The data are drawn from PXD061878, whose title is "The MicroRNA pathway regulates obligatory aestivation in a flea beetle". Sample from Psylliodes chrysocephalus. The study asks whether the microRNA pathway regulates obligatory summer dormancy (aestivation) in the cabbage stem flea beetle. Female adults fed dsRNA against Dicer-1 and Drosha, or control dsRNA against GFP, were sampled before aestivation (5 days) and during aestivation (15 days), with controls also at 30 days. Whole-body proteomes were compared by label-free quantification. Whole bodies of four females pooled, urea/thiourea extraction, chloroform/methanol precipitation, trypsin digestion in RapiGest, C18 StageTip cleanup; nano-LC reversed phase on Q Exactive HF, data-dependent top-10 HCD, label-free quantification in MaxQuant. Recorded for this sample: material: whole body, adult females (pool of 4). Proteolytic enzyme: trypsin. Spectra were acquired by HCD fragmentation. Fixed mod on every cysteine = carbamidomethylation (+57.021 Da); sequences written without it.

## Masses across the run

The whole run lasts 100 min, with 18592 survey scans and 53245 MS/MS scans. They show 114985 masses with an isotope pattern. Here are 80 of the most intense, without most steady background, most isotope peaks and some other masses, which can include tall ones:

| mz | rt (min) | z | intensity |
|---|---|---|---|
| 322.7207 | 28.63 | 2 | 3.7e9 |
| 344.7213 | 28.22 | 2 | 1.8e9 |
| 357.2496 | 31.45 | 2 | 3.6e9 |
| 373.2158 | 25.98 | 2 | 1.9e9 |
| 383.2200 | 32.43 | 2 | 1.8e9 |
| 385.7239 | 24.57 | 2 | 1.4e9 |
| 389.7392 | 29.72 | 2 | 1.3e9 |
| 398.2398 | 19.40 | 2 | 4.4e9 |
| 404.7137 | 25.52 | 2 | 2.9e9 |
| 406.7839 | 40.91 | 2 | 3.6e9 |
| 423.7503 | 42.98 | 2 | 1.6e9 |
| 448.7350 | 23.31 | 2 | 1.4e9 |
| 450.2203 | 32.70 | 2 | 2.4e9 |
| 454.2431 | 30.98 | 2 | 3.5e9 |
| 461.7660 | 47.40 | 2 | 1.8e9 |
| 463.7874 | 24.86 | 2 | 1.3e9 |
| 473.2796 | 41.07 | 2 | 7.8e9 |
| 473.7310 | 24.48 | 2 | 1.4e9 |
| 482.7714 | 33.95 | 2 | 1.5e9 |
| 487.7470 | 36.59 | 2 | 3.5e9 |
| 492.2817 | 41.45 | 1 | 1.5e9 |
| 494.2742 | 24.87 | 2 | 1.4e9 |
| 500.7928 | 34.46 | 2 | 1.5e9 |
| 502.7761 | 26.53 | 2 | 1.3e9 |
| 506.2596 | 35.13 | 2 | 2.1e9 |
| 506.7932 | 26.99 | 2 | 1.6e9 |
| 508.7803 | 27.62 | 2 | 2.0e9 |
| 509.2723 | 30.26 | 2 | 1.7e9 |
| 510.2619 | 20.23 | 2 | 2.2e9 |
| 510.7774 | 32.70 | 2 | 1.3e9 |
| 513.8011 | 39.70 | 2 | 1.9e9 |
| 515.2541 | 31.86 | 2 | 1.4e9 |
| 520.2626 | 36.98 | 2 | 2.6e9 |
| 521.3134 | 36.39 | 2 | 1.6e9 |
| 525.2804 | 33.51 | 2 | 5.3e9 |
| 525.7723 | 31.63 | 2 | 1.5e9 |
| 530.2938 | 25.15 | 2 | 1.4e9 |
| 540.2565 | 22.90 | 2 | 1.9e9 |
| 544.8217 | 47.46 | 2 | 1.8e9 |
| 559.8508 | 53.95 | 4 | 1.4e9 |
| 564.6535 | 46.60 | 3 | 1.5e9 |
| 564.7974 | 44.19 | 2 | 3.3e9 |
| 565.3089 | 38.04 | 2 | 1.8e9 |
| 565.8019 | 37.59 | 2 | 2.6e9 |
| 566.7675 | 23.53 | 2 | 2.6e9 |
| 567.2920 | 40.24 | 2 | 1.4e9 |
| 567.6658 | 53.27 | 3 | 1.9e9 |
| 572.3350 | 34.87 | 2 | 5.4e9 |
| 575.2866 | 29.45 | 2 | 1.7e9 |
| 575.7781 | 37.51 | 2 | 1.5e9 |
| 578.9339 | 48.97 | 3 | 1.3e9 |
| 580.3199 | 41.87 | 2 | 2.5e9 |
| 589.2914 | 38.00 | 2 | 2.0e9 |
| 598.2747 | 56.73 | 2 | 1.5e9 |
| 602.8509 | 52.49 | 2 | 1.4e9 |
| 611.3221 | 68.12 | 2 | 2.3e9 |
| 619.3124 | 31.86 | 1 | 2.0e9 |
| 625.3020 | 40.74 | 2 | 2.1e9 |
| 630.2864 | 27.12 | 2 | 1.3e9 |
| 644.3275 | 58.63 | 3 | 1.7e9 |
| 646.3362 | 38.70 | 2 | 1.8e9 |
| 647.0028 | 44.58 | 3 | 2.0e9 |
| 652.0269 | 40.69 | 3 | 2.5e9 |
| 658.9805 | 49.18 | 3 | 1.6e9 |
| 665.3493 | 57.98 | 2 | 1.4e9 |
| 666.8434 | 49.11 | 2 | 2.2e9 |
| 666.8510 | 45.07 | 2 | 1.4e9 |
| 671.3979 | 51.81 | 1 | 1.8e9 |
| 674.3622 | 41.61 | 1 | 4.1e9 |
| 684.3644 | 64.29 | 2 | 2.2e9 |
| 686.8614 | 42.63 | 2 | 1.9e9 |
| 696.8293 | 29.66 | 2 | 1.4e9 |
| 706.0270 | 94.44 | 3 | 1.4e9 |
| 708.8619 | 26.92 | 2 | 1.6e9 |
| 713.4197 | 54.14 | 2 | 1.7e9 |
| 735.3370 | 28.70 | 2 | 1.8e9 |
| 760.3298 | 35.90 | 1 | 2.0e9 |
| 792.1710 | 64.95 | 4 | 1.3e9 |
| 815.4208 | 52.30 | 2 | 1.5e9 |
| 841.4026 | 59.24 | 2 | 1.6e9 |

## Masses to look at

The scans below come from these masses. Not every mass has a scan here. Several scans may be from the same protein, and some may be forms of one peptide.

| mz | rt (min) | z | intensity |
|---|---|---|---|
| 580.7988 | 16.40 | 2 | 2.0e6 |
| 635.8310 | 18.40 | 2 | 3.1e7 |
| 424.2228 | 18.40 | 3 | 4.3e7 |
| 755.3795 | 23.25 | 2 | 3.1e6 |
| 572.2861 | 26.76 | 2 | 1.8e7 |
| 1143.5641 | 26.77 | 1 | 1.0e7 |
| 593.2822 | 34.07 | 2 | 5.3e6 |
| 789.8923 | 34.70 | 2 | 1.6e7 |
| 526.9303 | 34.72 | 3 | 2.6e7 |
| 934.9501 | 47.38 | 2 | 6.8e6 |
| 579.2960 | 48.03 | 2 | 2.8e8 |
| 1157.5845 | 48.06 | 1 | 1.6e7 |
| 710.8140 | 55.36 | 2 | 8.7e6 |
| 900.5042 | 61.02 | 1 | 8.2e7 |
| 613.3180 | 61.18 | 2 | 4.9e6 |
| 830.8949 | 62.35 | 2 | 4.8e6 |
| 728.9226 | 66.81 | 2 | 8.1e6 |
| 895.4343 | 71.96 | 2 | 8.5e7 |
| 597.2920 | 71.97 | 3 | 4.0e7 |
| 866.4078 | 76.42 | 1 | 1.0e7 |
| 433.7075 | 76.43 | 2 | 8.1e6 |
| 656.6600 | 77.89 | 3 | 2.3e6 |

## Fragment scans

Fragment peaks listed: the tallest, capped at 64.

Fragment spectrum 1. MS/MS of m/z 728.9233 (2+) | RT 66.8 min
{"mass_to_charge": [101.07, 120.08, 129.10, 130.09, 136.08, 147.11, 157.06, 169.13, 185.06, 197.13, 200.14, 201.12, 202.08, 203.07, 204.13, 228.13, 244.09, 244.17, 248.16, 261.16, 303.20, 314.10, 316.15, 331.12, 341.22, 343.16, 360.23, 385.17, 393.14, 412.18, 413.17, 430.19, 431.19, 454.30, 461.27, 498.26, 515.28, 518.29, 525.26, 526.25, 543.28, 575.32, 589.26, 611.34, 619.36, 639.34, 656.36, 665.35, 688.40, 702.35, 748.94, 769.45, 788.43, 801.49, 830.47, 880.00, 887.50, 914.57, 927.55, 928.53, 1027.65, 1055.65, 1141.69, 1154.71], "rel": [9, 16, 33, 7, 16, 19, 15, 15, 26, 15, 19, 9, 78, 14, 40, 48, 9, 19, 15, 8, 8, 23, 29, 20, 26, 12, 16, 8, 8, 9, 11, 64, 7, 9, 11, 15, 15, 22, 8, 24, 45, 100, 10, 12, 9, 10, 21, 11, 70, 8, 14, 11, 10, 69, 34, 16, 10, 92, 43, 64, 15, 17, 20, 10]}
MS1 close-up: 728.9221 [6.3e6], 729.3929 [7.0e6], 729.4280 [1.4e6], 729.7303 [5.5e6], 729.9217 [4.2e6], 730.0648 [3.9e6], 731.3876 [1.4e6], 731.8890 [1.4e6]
Hits:
1) SDINILLLGGTGVGK, probability 0.99
Protein: DUF8206 domain-containing protein (PSYICH_LOCUS11019, A0A9P0CYN2)
What each peak is:
mz,ion
129.10,y1-18
130.09,y1-17
147.11,y1
185.06,b2-18
200.14,internal IN-28
203.07,b2
204.13,y2
228.13,internal IN
303.20,y3
316.15,b3
341.22,internal INI
343.16,internal DIN
360.23,y4
412.18,b4-18
413.17,b4-17
430.19,b4
454.30,internal INIL
461.27,y5
515.28,a5
518.29,y6
525.26,b5-18
526.25,b5-17
543.28,b5
575.32,y7
639.34,b6-17
656.36,b6
688.40,y8
769.45,b7
801.49,y9
914.57,y10
1027.65,y11
1141.69,y12
Likely also present: SNEPVYNDLVKPLVQEITK [z=3] - b2 202.08, y2 248.16, b3 331.12, y8 927.55, y9 1055.65, y10 1154.71

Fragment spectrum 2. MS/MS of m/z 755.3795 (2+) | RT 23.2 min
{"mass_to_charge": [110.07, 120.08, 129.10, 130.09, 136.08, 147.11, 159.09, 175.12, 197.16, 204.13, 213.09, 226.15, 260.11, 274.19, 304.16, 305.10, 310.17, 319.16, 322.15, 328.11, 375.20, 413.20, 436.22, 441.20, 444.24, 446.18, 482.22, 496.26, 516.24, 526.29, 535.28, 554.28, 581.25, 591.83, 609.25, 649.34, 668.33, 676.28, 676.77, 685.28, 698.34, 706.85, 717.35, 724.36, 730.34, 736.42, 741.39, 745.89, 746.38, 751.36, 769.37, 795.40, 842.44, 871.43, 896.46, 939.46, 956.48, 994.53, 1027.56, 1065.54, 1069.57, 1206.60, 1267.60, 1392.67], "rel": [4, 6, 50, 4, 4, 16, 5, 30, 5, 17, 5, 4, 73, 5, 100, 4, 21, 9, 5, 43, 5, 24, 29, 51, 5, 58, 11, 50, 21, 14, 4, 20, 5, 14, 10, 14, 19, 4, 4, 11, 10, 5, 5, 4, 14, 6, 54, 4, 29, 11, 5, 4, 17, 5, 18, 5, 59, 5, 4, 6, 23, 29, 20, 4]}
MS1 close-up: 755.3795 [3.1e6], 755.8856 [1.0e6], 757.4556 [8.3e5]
Hits:
1) PDDLINTPKPDER, probability 0.99
Protein: Alpha-actinin, sarcomeric (PSYICH_LOCUS5733, A0A9P0CRR4)
What each peak is:
mz,ion
175.12,y1
213.09,b2
226.15,internal PK
304.16,y2
328.11,b3
413.20,a4
441.20,b4
516.24,y4
526.29,a5
554.28,b5
591.83,y10^2+
649.34,y11^2+
668.33,b6
698.34,y12-17^2+
706.85,y12^2+
724.36,y6-17
741.39,y6
746.38,precursor-18^2+
751.36,b7-18
769.37,b7
842.44,y7
939.46,y8-17
956.48,y8
994.53,b9
1069.57,y9
1206.60,b11

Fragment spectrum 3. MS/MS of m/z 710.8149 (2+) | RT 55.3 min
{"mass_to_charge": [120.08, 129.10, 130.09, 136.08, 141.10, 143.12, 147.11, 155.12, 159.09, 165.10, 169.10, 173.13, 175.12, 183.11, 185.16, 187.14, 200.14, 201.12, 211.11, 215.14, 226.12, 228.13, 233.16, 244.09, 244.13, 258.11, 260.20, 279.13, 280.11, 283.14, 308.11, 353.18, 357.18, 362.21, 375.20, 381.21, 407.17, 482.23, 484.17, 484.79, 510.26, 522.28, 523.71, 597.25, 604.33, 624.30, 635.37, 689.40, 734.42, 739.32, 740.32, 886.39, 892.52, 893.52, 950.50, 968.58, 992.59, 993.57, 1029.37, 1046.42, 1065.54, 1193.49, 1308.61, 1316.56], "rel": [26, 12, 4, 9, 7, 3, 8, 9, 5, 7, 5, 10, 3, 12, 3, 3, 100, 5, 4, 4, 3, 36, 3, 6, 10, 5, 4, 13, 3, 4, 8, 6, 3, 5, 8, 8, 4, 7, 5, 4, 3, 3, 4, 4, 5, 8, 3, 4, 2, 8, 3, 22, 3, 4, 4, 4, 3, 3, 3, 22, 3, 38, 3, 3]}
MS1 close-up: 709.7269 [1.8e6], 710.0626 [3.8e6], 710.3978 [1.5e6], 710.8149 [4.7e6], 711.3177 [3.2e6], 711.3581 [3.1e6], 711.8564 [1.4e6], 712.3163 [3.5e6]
Hits:
1) NIFCFDNESFK, probability 0.99
Protein: DUF8206 domain-containing protein (PSYICH_LOCUS11019, A0A9P0CYN2)
What each peak is:
mz,ion
120.08,imm(F)
129.10,y1-18
130.09,y1-17
147.11,y1
200.14,a2
211.11,b2-17
228.13,b2
244.09,internal NE
280.11,internal FC-28
308.11,internal FC
375.20,b3
381.21,y3
510.26,y4
523.71,y8^2+
597.25,y9^2+
624.30,y5
739.32,y6
886.39,y7
1046.42,y8
1193.49,y9
Likely also present: INEDSEVLMMIK [z=2] - y2 260.20, b3 357.18, y4 522.28, y6 734.42, y8 950.50, y11 1308.61

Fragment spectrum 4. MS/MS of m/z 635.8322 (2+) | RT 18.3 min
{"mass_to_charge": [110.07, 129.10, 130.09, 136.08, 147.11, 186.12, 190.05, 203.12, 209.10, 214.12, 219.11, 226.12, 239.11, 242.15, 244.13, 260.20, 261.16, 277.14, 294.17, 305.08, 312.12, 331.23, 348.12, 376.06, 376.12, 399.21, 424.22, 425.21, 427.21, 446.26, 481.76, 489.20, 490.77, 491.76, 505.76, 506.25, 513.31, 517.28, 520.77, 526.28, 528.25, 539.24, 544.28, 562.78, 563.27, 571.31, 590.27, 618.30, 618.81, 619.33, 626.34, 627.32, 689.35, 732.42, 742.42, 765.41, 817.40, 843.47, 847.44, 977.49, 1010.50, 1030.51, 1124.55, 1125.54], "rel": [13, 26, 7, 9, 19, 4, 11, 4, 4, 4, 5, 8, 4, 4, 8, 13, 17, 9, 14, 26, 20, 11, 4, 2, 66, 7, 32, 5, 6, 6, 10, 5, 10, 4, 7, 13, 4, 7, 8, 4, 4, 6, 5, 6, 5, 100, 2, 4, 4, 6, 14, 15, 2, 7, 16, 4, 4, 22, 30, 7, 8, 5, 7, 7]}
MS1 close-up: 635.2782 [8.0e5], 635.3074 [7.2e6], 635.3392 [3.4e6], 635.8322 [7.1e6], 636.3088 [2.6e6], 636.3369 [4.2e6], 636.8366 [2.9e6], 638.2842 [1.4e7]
Hits:
1) HRPDLIDYNK, probability 0.99
Protein: Alpha-actinin, sarcomeric (PSYICH_LOCUS5733, A0A9P0CRR4)
What each peak is:
mz,ion
110.07,imm(H)
129.10,y1-18
130.09,y1-17
136.08,imm(Y)
147.11,y1
244.13,y2-17
261.16,y2
277.14,b2-17
294.17,b2
424.22,y3
505.76,b8^2+
506.25,b4
539.24,y4
562.78,b9^2+
619.33,b5
627.32,precursor-17^2+
732.42,b6
765.41,y6
847.44,b7
977.49,y8
1010.50,b8
1124.55,b9

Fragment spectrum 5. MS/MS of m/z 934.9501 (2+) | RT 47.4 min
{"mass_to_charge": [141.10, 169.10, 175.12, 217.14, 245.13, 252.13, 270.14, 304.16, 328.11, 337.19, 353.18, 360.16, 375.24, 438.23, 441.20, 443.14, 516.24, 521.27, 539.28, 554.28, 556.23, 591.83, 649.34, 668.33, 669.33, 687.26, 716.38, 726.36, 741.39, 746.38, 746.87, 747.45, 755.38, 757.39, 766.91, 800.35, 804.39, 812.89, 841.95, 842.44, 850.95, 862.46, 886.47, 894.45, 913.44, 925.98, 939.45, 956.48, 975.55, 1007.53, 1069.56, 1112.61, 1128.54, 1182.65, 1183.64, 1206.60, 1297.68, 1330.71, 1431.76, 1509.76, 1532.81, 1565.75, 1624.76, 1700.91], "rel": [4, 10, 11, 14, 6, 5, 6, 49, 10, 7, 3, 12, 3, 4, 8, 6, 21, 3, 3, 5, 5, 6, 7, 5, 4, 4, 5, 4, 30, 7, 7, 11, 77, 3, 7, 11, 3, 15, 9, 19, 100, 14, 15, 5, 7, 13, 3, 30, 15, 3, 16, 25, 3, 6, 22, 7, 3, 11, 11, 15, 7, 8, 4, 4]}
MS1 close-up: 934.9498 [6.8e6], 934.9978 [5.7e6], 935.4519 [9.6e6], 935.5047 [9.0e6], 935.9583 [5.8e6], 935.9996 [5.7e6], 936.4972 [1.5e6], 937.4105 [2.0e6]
Compared with scan 2, the neutral mass is about 359.14 Da heavier. Recurring here: scan 2's y2, y4, y6, y7, y8, y9, y10^2+ and y11^2+. Shifted by that mass: scan 2's b3 to 687.26 (b6 here), b4 to 800.35 (b7 here), b5 to 913.44 (b8 here), b11 to 1565.75 (b14 here).
Hits:
1) MLDPDDLINTPKPDER, probability 0.90
Protein: Alpha-actinin, sarcomeric (PSYICH_LOCUS5733, A0A9P0CRR4)
What each peak is:
mz,ion
175.12,y1
217.14,a2
245.13,b2
304.16,y2
328.11,internal DPD
360.16,b3
438.23,internal PKPD
441.20,internal LDPD
443.14,internal DPDD
516.24,y4
554.28,internal PDDLI
591.83,y10^2+
649.34,y11^2+
668.33,b12-18^2+
687.26,b6
741.39,y6
746.38,y13-18^2+
746.87,y13-17^2+
755.38,y13^2+
800.35,b7
812.89,y14^2+
842.44,y7
913.44,b8
939.45,y8-17
956.48,y8
1069.56,y9
1182.65,y10
1297.68,y11
1509.76,y13
1565.75,b14

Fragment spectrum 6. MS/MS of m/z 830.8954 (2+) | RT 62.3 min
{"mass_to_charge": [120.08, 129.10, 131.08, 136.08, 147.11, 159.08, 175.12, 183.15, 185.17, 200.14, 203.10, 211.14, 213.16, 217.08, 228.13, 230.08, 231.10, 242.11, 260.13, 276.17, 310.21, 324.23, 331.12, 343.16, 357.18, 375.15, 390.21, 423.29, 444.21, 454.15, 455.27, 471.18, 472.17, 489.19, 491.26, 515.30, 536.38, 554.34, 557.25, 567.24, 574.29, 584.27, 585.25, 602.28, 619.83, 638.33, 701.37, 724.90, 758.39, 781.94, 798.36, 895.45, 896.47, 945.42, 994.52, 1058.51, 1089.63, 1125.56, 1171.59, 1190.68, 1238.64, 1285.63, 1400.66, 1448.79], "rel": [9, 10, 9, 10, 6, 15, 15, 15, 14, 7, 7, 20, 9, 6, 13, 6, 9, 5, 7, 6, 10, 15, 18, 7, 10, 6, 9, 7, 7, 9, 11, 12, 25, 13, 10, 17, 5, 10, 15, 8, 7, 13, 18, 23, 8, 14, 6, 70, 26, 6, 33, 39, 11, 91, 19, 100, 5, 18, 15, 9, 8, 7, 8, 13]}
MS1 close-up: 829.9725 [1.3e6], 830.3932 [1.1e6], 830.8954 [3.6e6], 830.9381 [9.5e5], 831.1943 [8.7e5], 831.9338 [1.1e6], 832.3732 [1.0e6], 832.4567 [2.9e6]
Hits:
1) SATDNIIFCFTNTR isolated at M+1, probability 0.99
Protein: DUF8206 domain-containing protein (PSYICH_LOCUS11019, A0A9P0CYN2)
What each peak is:
mz,ion
120.08,imm(F)
131.08,a2
159.08,b2
175.12,y1
200.14,internal NI-28
217.08,internal TD
228.13,internal NI
230.08,internal DN
242.11,b3-18
260.13,b3
276.17,y2
331.12,internal TDN
343.16,internal DNI
375.15,b4
390.21,y3
444.21,internal TDNI
471.18,b5-18
472.17,b5-17
489.19,b5
491.26,y4
574.29,a6
584.27,b6-18
585.25,b6-17
602.28,b6
638.33,y5
798.36,y6
945.42,y7
1058.51,y8
1171.59,y9
1285.63,y10
1400.66,y11

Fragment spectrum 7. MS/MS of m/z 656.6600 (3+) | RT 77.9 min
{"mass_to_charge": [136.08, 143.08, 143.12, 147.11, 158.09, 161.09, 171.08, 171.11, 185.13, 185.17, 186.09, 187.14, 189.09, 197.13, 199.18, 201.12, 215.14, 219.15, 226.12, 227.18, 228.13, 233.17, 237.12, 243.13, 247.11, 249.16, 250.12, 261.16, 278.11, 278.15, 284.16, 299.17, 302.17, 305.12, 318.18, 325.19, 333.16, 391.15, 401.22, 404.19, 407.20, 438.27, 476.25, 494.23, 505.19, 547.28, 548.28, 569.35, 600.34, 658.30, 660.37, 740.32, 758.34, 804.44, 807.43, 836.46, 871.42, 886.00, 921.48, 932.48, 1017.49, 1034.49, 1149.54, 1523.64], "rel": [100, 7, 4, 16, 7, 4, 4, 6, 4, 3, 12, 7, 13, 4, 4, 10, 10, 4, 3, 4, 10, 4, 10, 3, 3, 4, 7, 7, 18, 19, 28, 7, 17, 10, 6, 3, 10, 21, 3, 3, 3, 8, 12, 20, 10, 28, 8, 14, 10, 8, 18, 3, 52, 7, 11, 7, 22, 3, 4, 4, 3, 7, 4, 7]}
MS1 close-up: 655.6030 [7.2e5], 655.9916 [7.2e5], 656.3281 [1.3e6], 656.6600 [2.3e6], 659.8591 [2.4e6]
Hits:
1) STLINAFANYLTYSEMK isolated at M+2, probability 0.99
Protein: DUF8206 domain-containing protein (PSYICH_LOCUS11019, A0A9P0CYN2)
What each peak is:
mz,ion
136.08,imm(Y)
147.11,y1
158.09,internal NA-28
161.09,a2
171.08,b2-18
186.09,internal NA
187.14,internal TL-28
189.09,b2
197.13,internal TL-18
199.18,internal LI-28
215.14,internal TL
227.18,internal LI
228.13,internal IN
250.12,internal NY-28
278.11,internal NY
278.15,y2
284.16,b3-18
299.17,internal INA
302.17,b3
333.16,internal NAF
404.19,internal NAFA
407.20,y3
494.23,y4
600.34,b6
740.32,y6-18
758.34,y6
871.42,y7
932.48,b9
1034.49,y8

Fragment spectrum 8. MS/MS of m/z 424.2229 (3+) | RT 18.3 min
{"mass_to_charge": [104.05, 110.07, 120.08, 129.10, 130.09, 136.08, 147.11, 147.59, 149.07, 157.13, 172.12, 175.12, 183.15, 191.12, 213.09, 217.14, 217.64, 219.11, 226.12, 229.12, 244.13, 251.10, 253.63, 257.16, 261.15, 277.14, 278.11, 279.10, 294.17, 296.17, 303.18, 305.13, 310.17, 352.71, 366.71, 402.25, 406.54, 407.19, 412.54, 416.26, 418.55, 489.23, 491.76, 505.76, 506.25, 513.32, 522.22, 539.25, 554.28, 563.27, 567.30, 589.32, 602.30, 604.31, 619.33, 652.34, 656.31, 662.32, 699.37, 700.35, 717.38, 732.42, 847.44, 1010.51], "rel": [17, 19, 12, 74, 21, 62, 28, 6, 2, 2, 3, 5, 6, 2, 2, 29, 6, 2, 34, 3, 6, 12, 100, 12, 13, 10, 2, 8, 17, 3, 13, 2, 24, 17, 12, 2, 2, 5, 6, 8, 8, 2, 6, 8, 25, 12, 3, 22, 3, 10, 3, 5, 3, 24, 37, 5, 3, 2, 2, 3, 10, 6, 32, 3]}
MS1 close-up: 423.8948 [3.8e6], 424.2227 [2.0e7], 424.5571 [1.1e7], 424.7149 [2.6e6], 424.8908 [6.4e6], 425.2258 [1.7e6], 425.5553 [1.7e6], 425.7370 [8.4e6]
Same neutral mass as scan 4, at another charge and at about the same time. The peaks in common include scan 4's b5, b6, b7, b8, b8^2+, y1, y2 and y4.
Hits:
1) HRPDLIDYNK, probability 0.99
Protein: Alpha-actinin, sarcomeric (PSYICH_LOCUS5733, A0A9P0CRR4)
What each peak is:
mz,ion
110.07,imm(H)
129.10,y1-18
130.09,y1-17
136.08,imm(Y)
147.11,y1
147.59,b2^2+
213.09,internal PD
229.12,internal DL
244.13,y2-17
251.10,internal DY-28
253.63,b4^2+
261.15,y2
277.14,b2-17
278.11,internal YN
279.10,internal DY
294.17,b2
310.17,b5^2+
366.71,b6^2+
407.19,y3-17
418.55,precursor-17^3+
505.76,b8^2+
506.25,b4
522.22,y4-17
539.25,y4
554.28,internal PDLID
567.30,y9^2+
602.30,b5-17
619.33,b5
652.34,y5
732.42,b6
847.44,b7
1010.51,b8

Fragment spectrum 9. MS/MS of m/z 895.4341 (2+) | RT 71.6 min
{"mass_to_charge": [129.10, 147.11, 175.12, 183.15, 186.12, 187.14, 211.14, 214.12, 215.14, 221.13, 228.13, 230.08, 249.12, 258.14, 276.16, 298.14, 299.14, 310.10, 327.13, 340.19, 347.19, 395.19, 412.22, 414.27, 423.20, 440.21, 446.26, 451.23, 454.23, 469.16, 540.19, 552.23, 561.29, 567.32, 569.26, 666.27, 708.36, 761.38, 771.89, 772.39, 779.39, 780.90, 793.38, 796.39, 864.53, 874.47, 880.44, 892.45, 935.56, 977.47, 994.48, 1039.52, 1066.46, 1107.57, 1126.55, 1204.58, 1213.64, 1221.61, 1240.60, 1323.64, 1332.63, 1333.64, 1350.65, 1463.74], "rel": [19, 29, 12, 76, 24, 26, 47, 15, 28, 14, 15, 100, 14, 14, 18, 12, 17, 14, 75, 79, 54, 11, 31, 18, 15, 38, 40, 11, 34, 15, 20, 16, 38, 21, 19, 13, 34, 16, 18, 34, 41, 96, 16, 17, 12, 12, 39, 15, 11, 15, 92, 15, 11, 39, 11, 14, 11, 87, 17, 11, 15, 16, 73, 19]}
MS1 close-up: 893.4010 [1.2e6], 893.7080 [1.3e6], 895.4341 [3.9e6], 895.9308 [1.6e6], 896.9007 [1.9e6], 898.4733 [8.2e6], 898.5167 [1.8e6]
Hits:
1) DNPLENLNTAFDVAEK, probability 0.99
Protein: Alpha-actinin, sarcomeric (PSYICH_LOCUS5733, A0A9P0CRR4)
What each peak is:
mz,ion
129.10,y1-18
147.11,y1
183.15,internal PL-28
211.14,internal PL
228.13,internal NL
230.08,b2
258.14,y2-18
276.16,y2
299.14,a3
310.10,b3-17
327.13,b3
340.19,internal PLE
347.19,y3
412.22,a4
440.21,b4
446.26,y4
454.23,internal NPLE
552.23,b5-17
561.29,y5
567.32,internal PLENL
569.26,b5
666.27,b6-17
708.36,y6
771.89,y14-18^2+
772.39,y14-17^2+
779.39,y7
780.90,y14^2+
796.39,b7
880.44,y8
994.48,y9
1107.57,y10
1204.58,y11-17
1221.61,y11
1332.63,y12-18
1333.64,y12-17
1350.65,y12
1463.74,y13

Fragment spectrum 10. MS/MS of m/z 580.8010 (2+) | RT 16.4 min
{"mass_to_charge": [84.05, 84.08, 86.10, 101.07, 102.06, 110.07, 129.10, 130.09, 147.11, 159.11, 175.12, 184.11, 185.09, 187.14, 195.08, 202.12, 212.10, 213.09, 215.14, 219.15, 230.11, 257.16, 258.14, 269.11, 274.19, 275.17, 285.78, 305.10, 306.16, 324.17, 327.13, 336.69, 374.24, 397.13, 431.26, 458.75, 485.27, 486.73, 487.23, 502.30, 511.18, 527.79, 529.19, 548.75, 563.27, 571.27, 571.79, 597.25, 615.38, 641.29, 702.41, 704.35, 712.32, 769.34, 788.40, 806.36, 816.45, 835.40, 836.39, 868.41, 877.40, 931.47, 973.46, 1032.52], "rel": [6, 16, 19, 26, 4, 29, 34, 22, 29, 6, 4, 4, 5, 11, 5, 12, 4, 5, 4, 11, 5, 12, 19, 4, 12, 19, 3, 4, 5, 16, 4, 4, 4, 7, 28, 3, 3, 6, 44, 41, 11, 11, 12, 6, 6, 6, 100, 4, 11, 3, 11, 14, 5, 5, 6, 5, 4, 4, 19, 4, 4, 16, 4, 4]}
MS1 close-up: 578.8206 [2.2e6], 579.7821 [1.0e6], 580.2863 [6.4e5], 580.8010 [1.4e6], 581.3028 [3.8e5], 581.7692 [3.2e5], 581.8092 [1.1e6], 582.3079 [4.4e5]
Hits:
1) QTDNSLAGVQK, probability 0.99
Protein: Alpha-actinin, sarcomeric (PSYICH_LOCUS5733, A0A9P0CRR4)
What each peak is:
mz,ion
84.05,imm(Q-17)
84.08,imm(K-17)
86.10,imm(L/I)
101.07,a1
129.10,y1-18
130.09,y1-17
147.11,y1
202.12,a2
212.10,b2-18
213.09,b2-17
230.11,b2
257.16,y2-18
258.14,y2-17
275.17,y2
327.13,b3-18
374.24,y3
431.26,y4
485.27,y5-17
502.30,y5
529.19,b5-17
571.79,precursor-18^2+
615.38,y6
641.29,b6-18
702.41,y7
712.32,b7-18
769.34,b8-18
816.45,y8
868.41,b9-18
931.47,y9
1032.52,y10

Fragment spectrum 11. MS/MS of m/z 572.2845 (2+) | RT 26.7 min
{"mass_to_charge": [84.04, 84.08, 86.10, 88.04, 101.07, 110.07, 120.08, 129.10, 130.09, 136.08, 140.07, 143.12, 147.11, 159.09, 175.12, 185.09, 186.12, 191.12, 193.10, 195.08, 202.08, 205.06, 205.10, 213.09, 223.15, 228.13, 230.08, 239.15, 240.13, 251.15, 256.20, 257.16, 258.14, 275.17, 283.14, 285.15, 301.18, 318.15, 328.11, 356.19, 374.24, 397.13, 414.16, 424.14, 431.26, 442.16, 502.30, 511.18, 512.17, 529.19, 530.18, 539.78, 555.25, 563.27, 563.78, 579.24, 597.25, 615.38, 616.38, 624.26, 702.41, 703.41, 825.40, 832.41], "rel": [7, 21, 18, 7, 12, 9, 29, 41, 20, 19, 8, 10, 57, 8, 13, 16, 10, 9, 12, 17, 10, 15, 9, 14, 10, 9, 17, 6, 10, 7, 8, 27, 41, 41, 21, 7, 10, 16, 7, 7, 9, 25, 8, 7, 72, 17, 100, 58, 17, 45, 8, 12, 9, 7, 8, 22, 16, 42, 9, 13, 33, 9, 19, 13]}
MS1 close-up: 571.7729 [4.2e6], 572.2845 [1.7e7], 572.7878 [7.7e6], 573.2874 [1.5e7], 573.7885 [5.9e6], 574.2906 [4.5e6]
Against scan 10, the neutral mass is about 17.03 Da lighter. Shared peaks include that scan's y1, y2, y3, y4, y5, y6 and y7. Shifted by that mass: scan 10's b2 to 213.09.
Hits:
1) [Gln->pyro-Glu]-QTDNSLAGVQK, probability 0.99
Protein: Alpha-actinin, sarcomeric (PSYICH_LOCUS5733, A0A9P0CRR4)
What each peak is:
mz,ion
84.04,a1
84.08,imm(K-17)
86.10,imm(L/I)
88.04,imm(D)
101.07,imm(Q)
129.10,y1-18
130.09,y1-17
147.11,y1
185.09,a2
195.08,b2-18
202.08,internal NS
213.09,b2
228.13,internal VQ
230.08,internal DN
257.16,y2-18
258.14,y2-17
275.17,y2
285.15,internal GVQ
328.11,b3
356.19,internal AGVQ
374.24,y3
414.16,a4
424.14,b4-18
431.26,y4
442.16,b4
502.30,y5
511.18,b5-18
529.19,b5
563.78,precursor-17^2+
615.38,y6
624.26,b6-18
702.41,y7

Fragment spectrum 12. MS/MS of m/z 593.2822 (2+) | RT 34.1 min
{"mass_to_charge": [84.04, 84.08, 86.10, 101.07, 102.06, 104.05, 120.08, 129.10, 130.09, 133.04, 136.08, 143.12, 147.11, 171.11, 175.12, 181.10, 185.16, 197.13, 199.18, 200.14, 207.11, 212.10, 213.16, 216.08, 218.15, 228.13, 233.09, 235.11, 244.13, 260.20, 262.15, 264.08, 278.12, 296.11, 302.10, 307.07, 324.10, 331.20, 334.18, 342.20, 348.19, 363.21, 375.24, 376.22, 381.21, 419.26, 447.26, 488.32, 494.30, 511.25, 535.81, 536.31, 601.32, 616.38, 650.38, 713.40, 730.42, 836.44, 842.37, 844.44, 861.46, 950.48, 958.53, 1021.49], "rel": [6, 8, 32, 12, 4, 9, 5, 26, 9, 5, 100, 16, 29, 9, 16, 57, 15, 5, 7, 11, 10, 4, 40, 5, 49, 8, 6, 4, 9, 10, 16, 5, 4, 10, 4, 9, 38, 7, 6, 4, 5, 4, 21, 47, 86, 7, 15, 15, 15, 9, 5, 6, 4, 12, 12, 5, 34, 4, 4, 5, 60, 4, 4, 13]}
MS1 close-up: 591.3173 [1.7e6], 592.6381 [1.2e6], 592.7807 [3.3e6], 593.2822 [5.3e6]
Hits:
1) YCMNQILSR isolated at M+1, probability 0.99
Protein: DUF8206 domain-containing protein (PSYICH_LOCUS11019, A0A9P0CYN2)
What each peak is:
mz,ion
84.04,imm(Q-17)
86.10,imm(L/I)
101.07,imm(Q)
104.05,imm(M)
133.04,imm(C(cam))
136.08,imm(Y)
175.12,y1
262.15,y2
296.11,a2
324.10,b2
375.24,y3
488.32,y4
511.25,y8^2+
616.38,y5
713.40,y6-17
730.42,y6
844.44,y7-17
861.46,y7
1021.49,y8

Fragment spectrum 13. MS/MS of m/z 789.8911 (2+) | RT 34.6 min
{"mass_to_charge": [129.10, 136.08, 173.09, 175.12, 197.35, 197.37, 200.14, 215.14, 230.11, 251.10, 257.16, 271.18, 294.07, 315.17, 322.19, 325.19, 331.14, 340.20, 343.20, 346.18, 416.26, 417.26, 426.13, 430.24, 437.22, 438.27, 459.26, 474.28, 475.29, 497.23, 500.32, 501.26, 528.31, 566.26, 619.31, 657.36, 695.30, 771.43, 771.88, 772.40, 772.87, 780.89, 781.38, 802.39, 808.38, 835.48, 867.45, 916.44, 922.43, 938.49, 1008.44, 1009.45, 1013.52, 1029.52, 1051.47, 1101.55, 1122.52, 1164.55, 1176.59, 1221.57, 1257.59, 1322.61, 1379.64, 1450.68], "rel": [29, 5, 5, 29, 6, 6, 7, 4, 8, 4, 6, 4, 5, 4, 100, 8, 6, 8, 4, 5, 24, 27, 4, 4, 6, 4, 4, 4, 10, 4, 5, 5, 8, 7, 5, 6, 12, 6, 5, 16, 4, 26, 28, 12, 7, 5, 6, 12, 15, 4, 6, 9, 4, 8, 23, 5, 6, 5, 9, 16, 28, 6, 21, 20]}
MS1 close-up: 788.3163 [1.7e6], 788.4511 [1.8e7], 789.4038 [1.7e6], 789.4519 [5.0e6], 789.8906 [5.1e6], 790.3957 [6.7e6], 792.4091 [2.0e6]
Hits:
1) KAGTGIENIEEDFR, probability 0.99
Protein: Alpha-actinin, sarcomeric (PSYICH_LOCUS5733, A0A9P0CRR4)
What each peak is:
mz,ion
175.12,y1
200.14,b2
230.11,internal AGT
257.16,b3
322.19,y2
340.20,b4-18
437.22,y3
500.32,a6
528.31,b6
566.26,y4
657.36,b7
695.30,y5
780.89,precursor-18^2+
781.38,precursor-17^2+
808.38,y6
867.45,b9-17
922.43,y7
1013.52,b10
1051.47,y8
1164.55,y9
1221.57,y10
1257.59,b12
1322.61,y11
1379.64,y12
1450.68,y13

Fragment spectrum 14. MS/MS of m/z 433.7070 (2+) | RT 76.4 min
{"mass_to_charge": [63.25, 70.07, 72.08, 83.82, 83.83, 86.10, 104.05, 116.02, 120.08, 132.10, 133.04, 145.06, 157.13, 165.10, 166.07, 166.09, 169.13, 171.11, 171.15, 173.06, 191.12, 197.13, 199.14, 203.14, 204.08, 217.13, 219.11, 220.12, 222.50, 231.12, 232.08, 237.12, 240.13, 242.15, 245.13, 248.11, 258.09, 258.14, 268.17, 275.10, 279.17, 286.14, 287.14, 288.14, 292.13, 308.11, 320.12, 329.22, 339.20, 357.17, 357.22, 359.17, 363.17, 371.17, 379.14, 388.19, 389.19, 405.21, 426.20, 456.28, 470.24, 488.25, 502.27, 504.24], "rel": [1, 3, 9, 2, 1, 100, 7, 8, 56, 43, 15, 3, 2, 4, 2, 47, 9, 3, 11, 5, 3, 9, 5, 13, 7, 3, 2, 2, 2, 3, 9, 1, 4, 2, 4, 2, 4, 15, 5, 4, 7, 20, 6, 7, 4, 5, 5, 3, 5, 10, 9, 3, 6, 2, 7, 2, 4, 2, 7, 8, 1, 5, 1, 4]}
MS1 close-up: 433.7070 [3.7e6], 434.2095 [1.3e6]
Hits:
1) DGLAFCAL, probability 0.95
Protein: Alpha-actinin, sarcomeric (PSYICH_LOCUS5733, A0A9P0CRR4)
What each peak is:
mz,ion
86.10,imm(L/I)
120.08,imm(F)
132.10,y1
133.04,imm(C(cam))
145.06,a2
171.11,internal GL
173.06,b2
191.12,internal AF-28
203.14,y2
204.08,internal CA-28
219.11,internal AF
232.08,internal CA
242.15,internal GLA
258.14,a3
286.14,b3
308.11,internal FC
357.17,b4
363.17,y3
379.14,internal AFC
504.24,b5

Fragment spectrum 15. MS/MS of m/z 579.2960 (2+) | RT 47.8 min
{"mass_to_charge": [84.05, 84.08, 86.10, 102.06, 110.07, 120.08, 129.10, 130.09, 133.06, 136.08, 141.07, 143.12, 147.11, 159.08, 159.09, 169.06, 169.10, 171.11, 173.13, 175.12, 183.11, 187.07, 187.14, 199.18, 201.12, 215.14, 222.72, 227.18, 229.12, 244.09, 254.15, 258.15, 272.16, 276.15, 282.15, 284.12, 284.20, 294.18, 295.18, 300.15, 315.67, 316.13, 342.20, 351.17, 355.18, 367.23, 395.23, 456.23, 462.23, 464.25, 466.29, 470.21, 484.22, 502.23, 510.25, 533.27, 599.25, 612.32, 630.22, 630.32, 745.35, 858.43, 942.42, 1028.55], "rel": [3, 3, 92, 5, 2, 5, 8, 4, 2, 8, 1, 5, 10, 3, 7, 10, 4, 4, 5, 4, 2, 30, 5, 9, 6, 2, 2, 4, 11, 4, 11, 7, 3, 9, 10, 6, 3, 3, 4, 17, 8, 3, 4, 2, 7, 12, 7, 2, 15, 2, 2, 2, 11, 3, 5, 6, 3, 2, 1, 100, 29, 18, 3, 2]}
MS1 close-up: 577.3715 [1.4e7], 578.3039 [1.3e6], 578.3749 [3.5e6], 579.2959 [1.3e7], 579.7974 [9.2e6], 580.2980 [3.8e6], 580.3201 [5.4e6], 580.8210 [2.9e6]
Hits:
1) EGLLDPAWEK, probability 0.99
Protein: Alpha-actinin, sarcomeric (PSYICH_LOCUS5733, A0A9P0CRR4)
What each peak is:
mz,ion
84.05,imm(E-18)
84.08,imm(K-17)
86.10,imm(L/I)
102.06,a1
129.10,y1-18
130.09,y1-17
143.12,internal GL-28
147.11,y1
159.08,a2
159.09,imm(W)
169.06,b2-18
169.10,internal PA
171.11,internal GL
187.07,b2
199.18,internal LL-28
201.12,internal LD-28
227.18,internal LL
229.12,internal LD
258.15,y2-18
272.16,a3
276.15,y2
282.15,b3-18
284.12,internal DPA
284.20,internal GLL
300.15,b3
315.67,y5^2+
316.13,internal WE
342.20,internal LLD
355.18,internal PAW
395.23,b4-18
462.23,y3
470.21,internal DPAW
484.22,internal PAWE
510.25,b5-18
533.27,y4
612.32,y5-18
630.32,y5
745.35,y6
858.43,y7
1028.55,y9

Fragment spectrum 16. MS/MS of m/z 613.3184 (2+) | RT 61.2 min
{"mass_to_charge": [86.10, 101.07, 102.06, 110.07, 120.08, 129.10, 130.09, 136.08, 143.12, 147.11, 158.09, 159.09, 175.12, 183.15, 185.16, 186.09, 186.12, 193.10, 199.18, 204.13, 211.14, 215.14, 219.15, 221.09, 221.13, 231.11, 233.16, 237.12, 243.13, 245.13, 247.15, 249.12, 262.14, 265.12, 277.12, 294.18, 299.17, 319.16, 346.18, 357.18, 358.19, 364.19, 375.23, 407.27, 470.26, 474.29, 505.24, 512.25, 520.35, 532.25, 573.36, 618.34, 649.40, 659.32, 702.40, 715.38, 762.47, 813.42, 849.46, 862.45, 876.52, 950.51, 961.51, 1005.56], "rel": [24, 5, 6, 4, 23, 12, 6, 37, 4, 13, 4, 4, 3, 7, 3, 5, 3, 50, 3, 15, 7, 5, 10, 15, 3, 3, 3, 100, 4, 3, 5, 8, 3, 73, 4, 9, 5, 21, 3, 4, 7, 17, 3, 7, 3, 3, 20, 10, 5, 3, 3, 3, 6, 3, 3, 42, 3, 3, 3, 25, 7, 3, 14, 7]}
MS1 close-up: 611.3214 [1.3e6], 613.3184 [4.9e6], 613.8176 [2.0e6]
Hits:
1) TYVFPIWDGK, probability 0.99
Protein: DUF8206 domain-containing protein (PSYICH_LOCUS11019, A0A9P0CYN2)
What each peak is:
mz,ion
86.10,imm(L/I)
120.08,imm(F)
129.10,y1-18
130.09,y1-17
136.08,imm(Y)
147.11,y1
159.09,imm(W)
183.15,internal PI-28
186.12,y2-18
204.13,y2
211.14,internal PI
219.15,internal VF-28
237.12,a2
245.13,internal FP
247.15,internal VF
265.12,b2
319.16,y3
346.18,b3-18
358.19,y6^2+
364.19,b3
505.24,y4
512.25,internal PIWD
715.38,y6
862.45,y7
961.51,y8

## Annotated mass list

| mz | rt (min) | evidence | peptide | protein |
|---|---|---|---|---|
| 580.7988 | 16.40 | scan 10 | QTDNSLAGVQK | Alpha-actinin, sarcomeric (A0A9P0CRR4) |
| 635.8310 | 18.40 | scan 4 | HRPDLIDYNK | Alpha-actinin, sarcomeric (A0A9P0CRR4) |
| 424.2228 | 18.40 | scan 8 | HRPDLIDYNK | Alpha-actinin, sarcomeric (A0A9P0CRR4) |
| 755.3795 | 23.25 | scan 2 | PDDLINTPKPDER | Alpha-actinin, sarcomeric (A0A9P0CRR4) |
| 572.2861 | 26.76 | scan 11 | [Gln->pyro-Glu]-QTDNSLAGVQK | Alpha-actinin, sarcomeric (A0A9P0CRR4) |
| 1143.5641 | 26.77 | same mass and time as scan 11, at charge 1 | [Gln->pyro-Glu]-QTDNSLAGVQK | Alpha-actinin, sarcomeric (A0A9P0CRR4) |
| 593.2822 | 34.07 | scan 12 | YCMNQILSR isolated at M+1 | DUF8206 domain-containing protein (A0A9P0CYN2) |
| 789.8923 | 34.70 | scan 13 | KAGTGIENIEEDFR | Alpha-actinin, sarcomeric (A0A9P0CRR4) |
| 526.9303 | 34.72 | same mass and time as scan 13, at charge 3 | KAGTGIENIEEDFR | Alpha-actinin, sarcomeric (A0A9P0CRR4) |
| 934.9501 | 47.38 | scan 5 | MLDPDDLINTPKPDER | Alpha-actinin, sarcomeric (A0A9P0CRR4) |
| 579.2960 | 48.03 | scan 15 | EGLLDPAWEK | Alpha-actinin, sarcomeric (A0A9P0CRR4) |
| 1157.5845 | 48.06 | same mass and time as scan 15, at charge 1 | EGLLDPAWEK | Alpha-actinin, sarcomeric (A0A9P0CRR4) |
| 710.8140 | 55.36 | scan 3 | NIFCFDNESFK | DUF8206 domain-containing protein (A0A9P0CYN2) |
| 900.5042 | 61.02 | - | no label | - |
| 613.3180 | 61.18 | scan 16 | TYVFPIWDGK | DUF8206 domain-containing protein (A0A9P0CYN2) |
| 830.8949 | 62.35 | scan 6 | SATDNIIFCFTNTR isolated at M+1 | DUF8206 domain-containing protein (A0A9P0CYN2) |
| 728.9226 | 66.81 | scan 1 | SDINILLLGGTGVGK | DUF8206 domain-containing protein (A0A9P0CYN2) |
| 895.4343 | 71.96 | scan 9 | DNPLENLNTAFDVAEK | Alpha-actinin, sarcomeric (A0A9P0CRR4) |
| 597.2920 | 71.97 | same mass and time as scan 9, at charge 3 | DNPLENLNTAFDVAEK | Alpha-actinin, sarcomeric (A0A9P0CRR4) |
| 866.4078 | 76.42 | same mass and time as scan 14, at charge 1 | DGLAFCAL | Alpha-actinin, sarcomeric (A0A9P0CRR4) |
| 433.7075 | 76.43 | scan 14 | DGLAFCAL | Alpha-actinin, sarcomeric (A0A9P0CRR4) |
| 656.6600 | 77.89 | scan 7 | STLINAFANYLTYSEMK isolated at M+2 | DUF8206 domain-containing protein (A0A9P0CYN2) |

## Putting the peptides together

- Scans 1, 3, 6, 7, 12 and 16: 6 peptides of DUF8206 domain-containing protein (PSYICH_LOCUS11019, A0A9P0CYN2). These scans cover residues 29-60, 110-119, 176-184, 188-201 and 235-245 of its 916 residues.
- Scans 2, 4, 5, 8, 9, 10, 11, 13, 14 and 15: 8 peptides of Alpha-actinin, sarcomeric (PSYICH_LOCUS5733, A0A9P0CRR4). These scans cover residues 28-37, 53-66, 168-175, 179-188, 192-207, 214-229 and 294-304 of its 939 residues.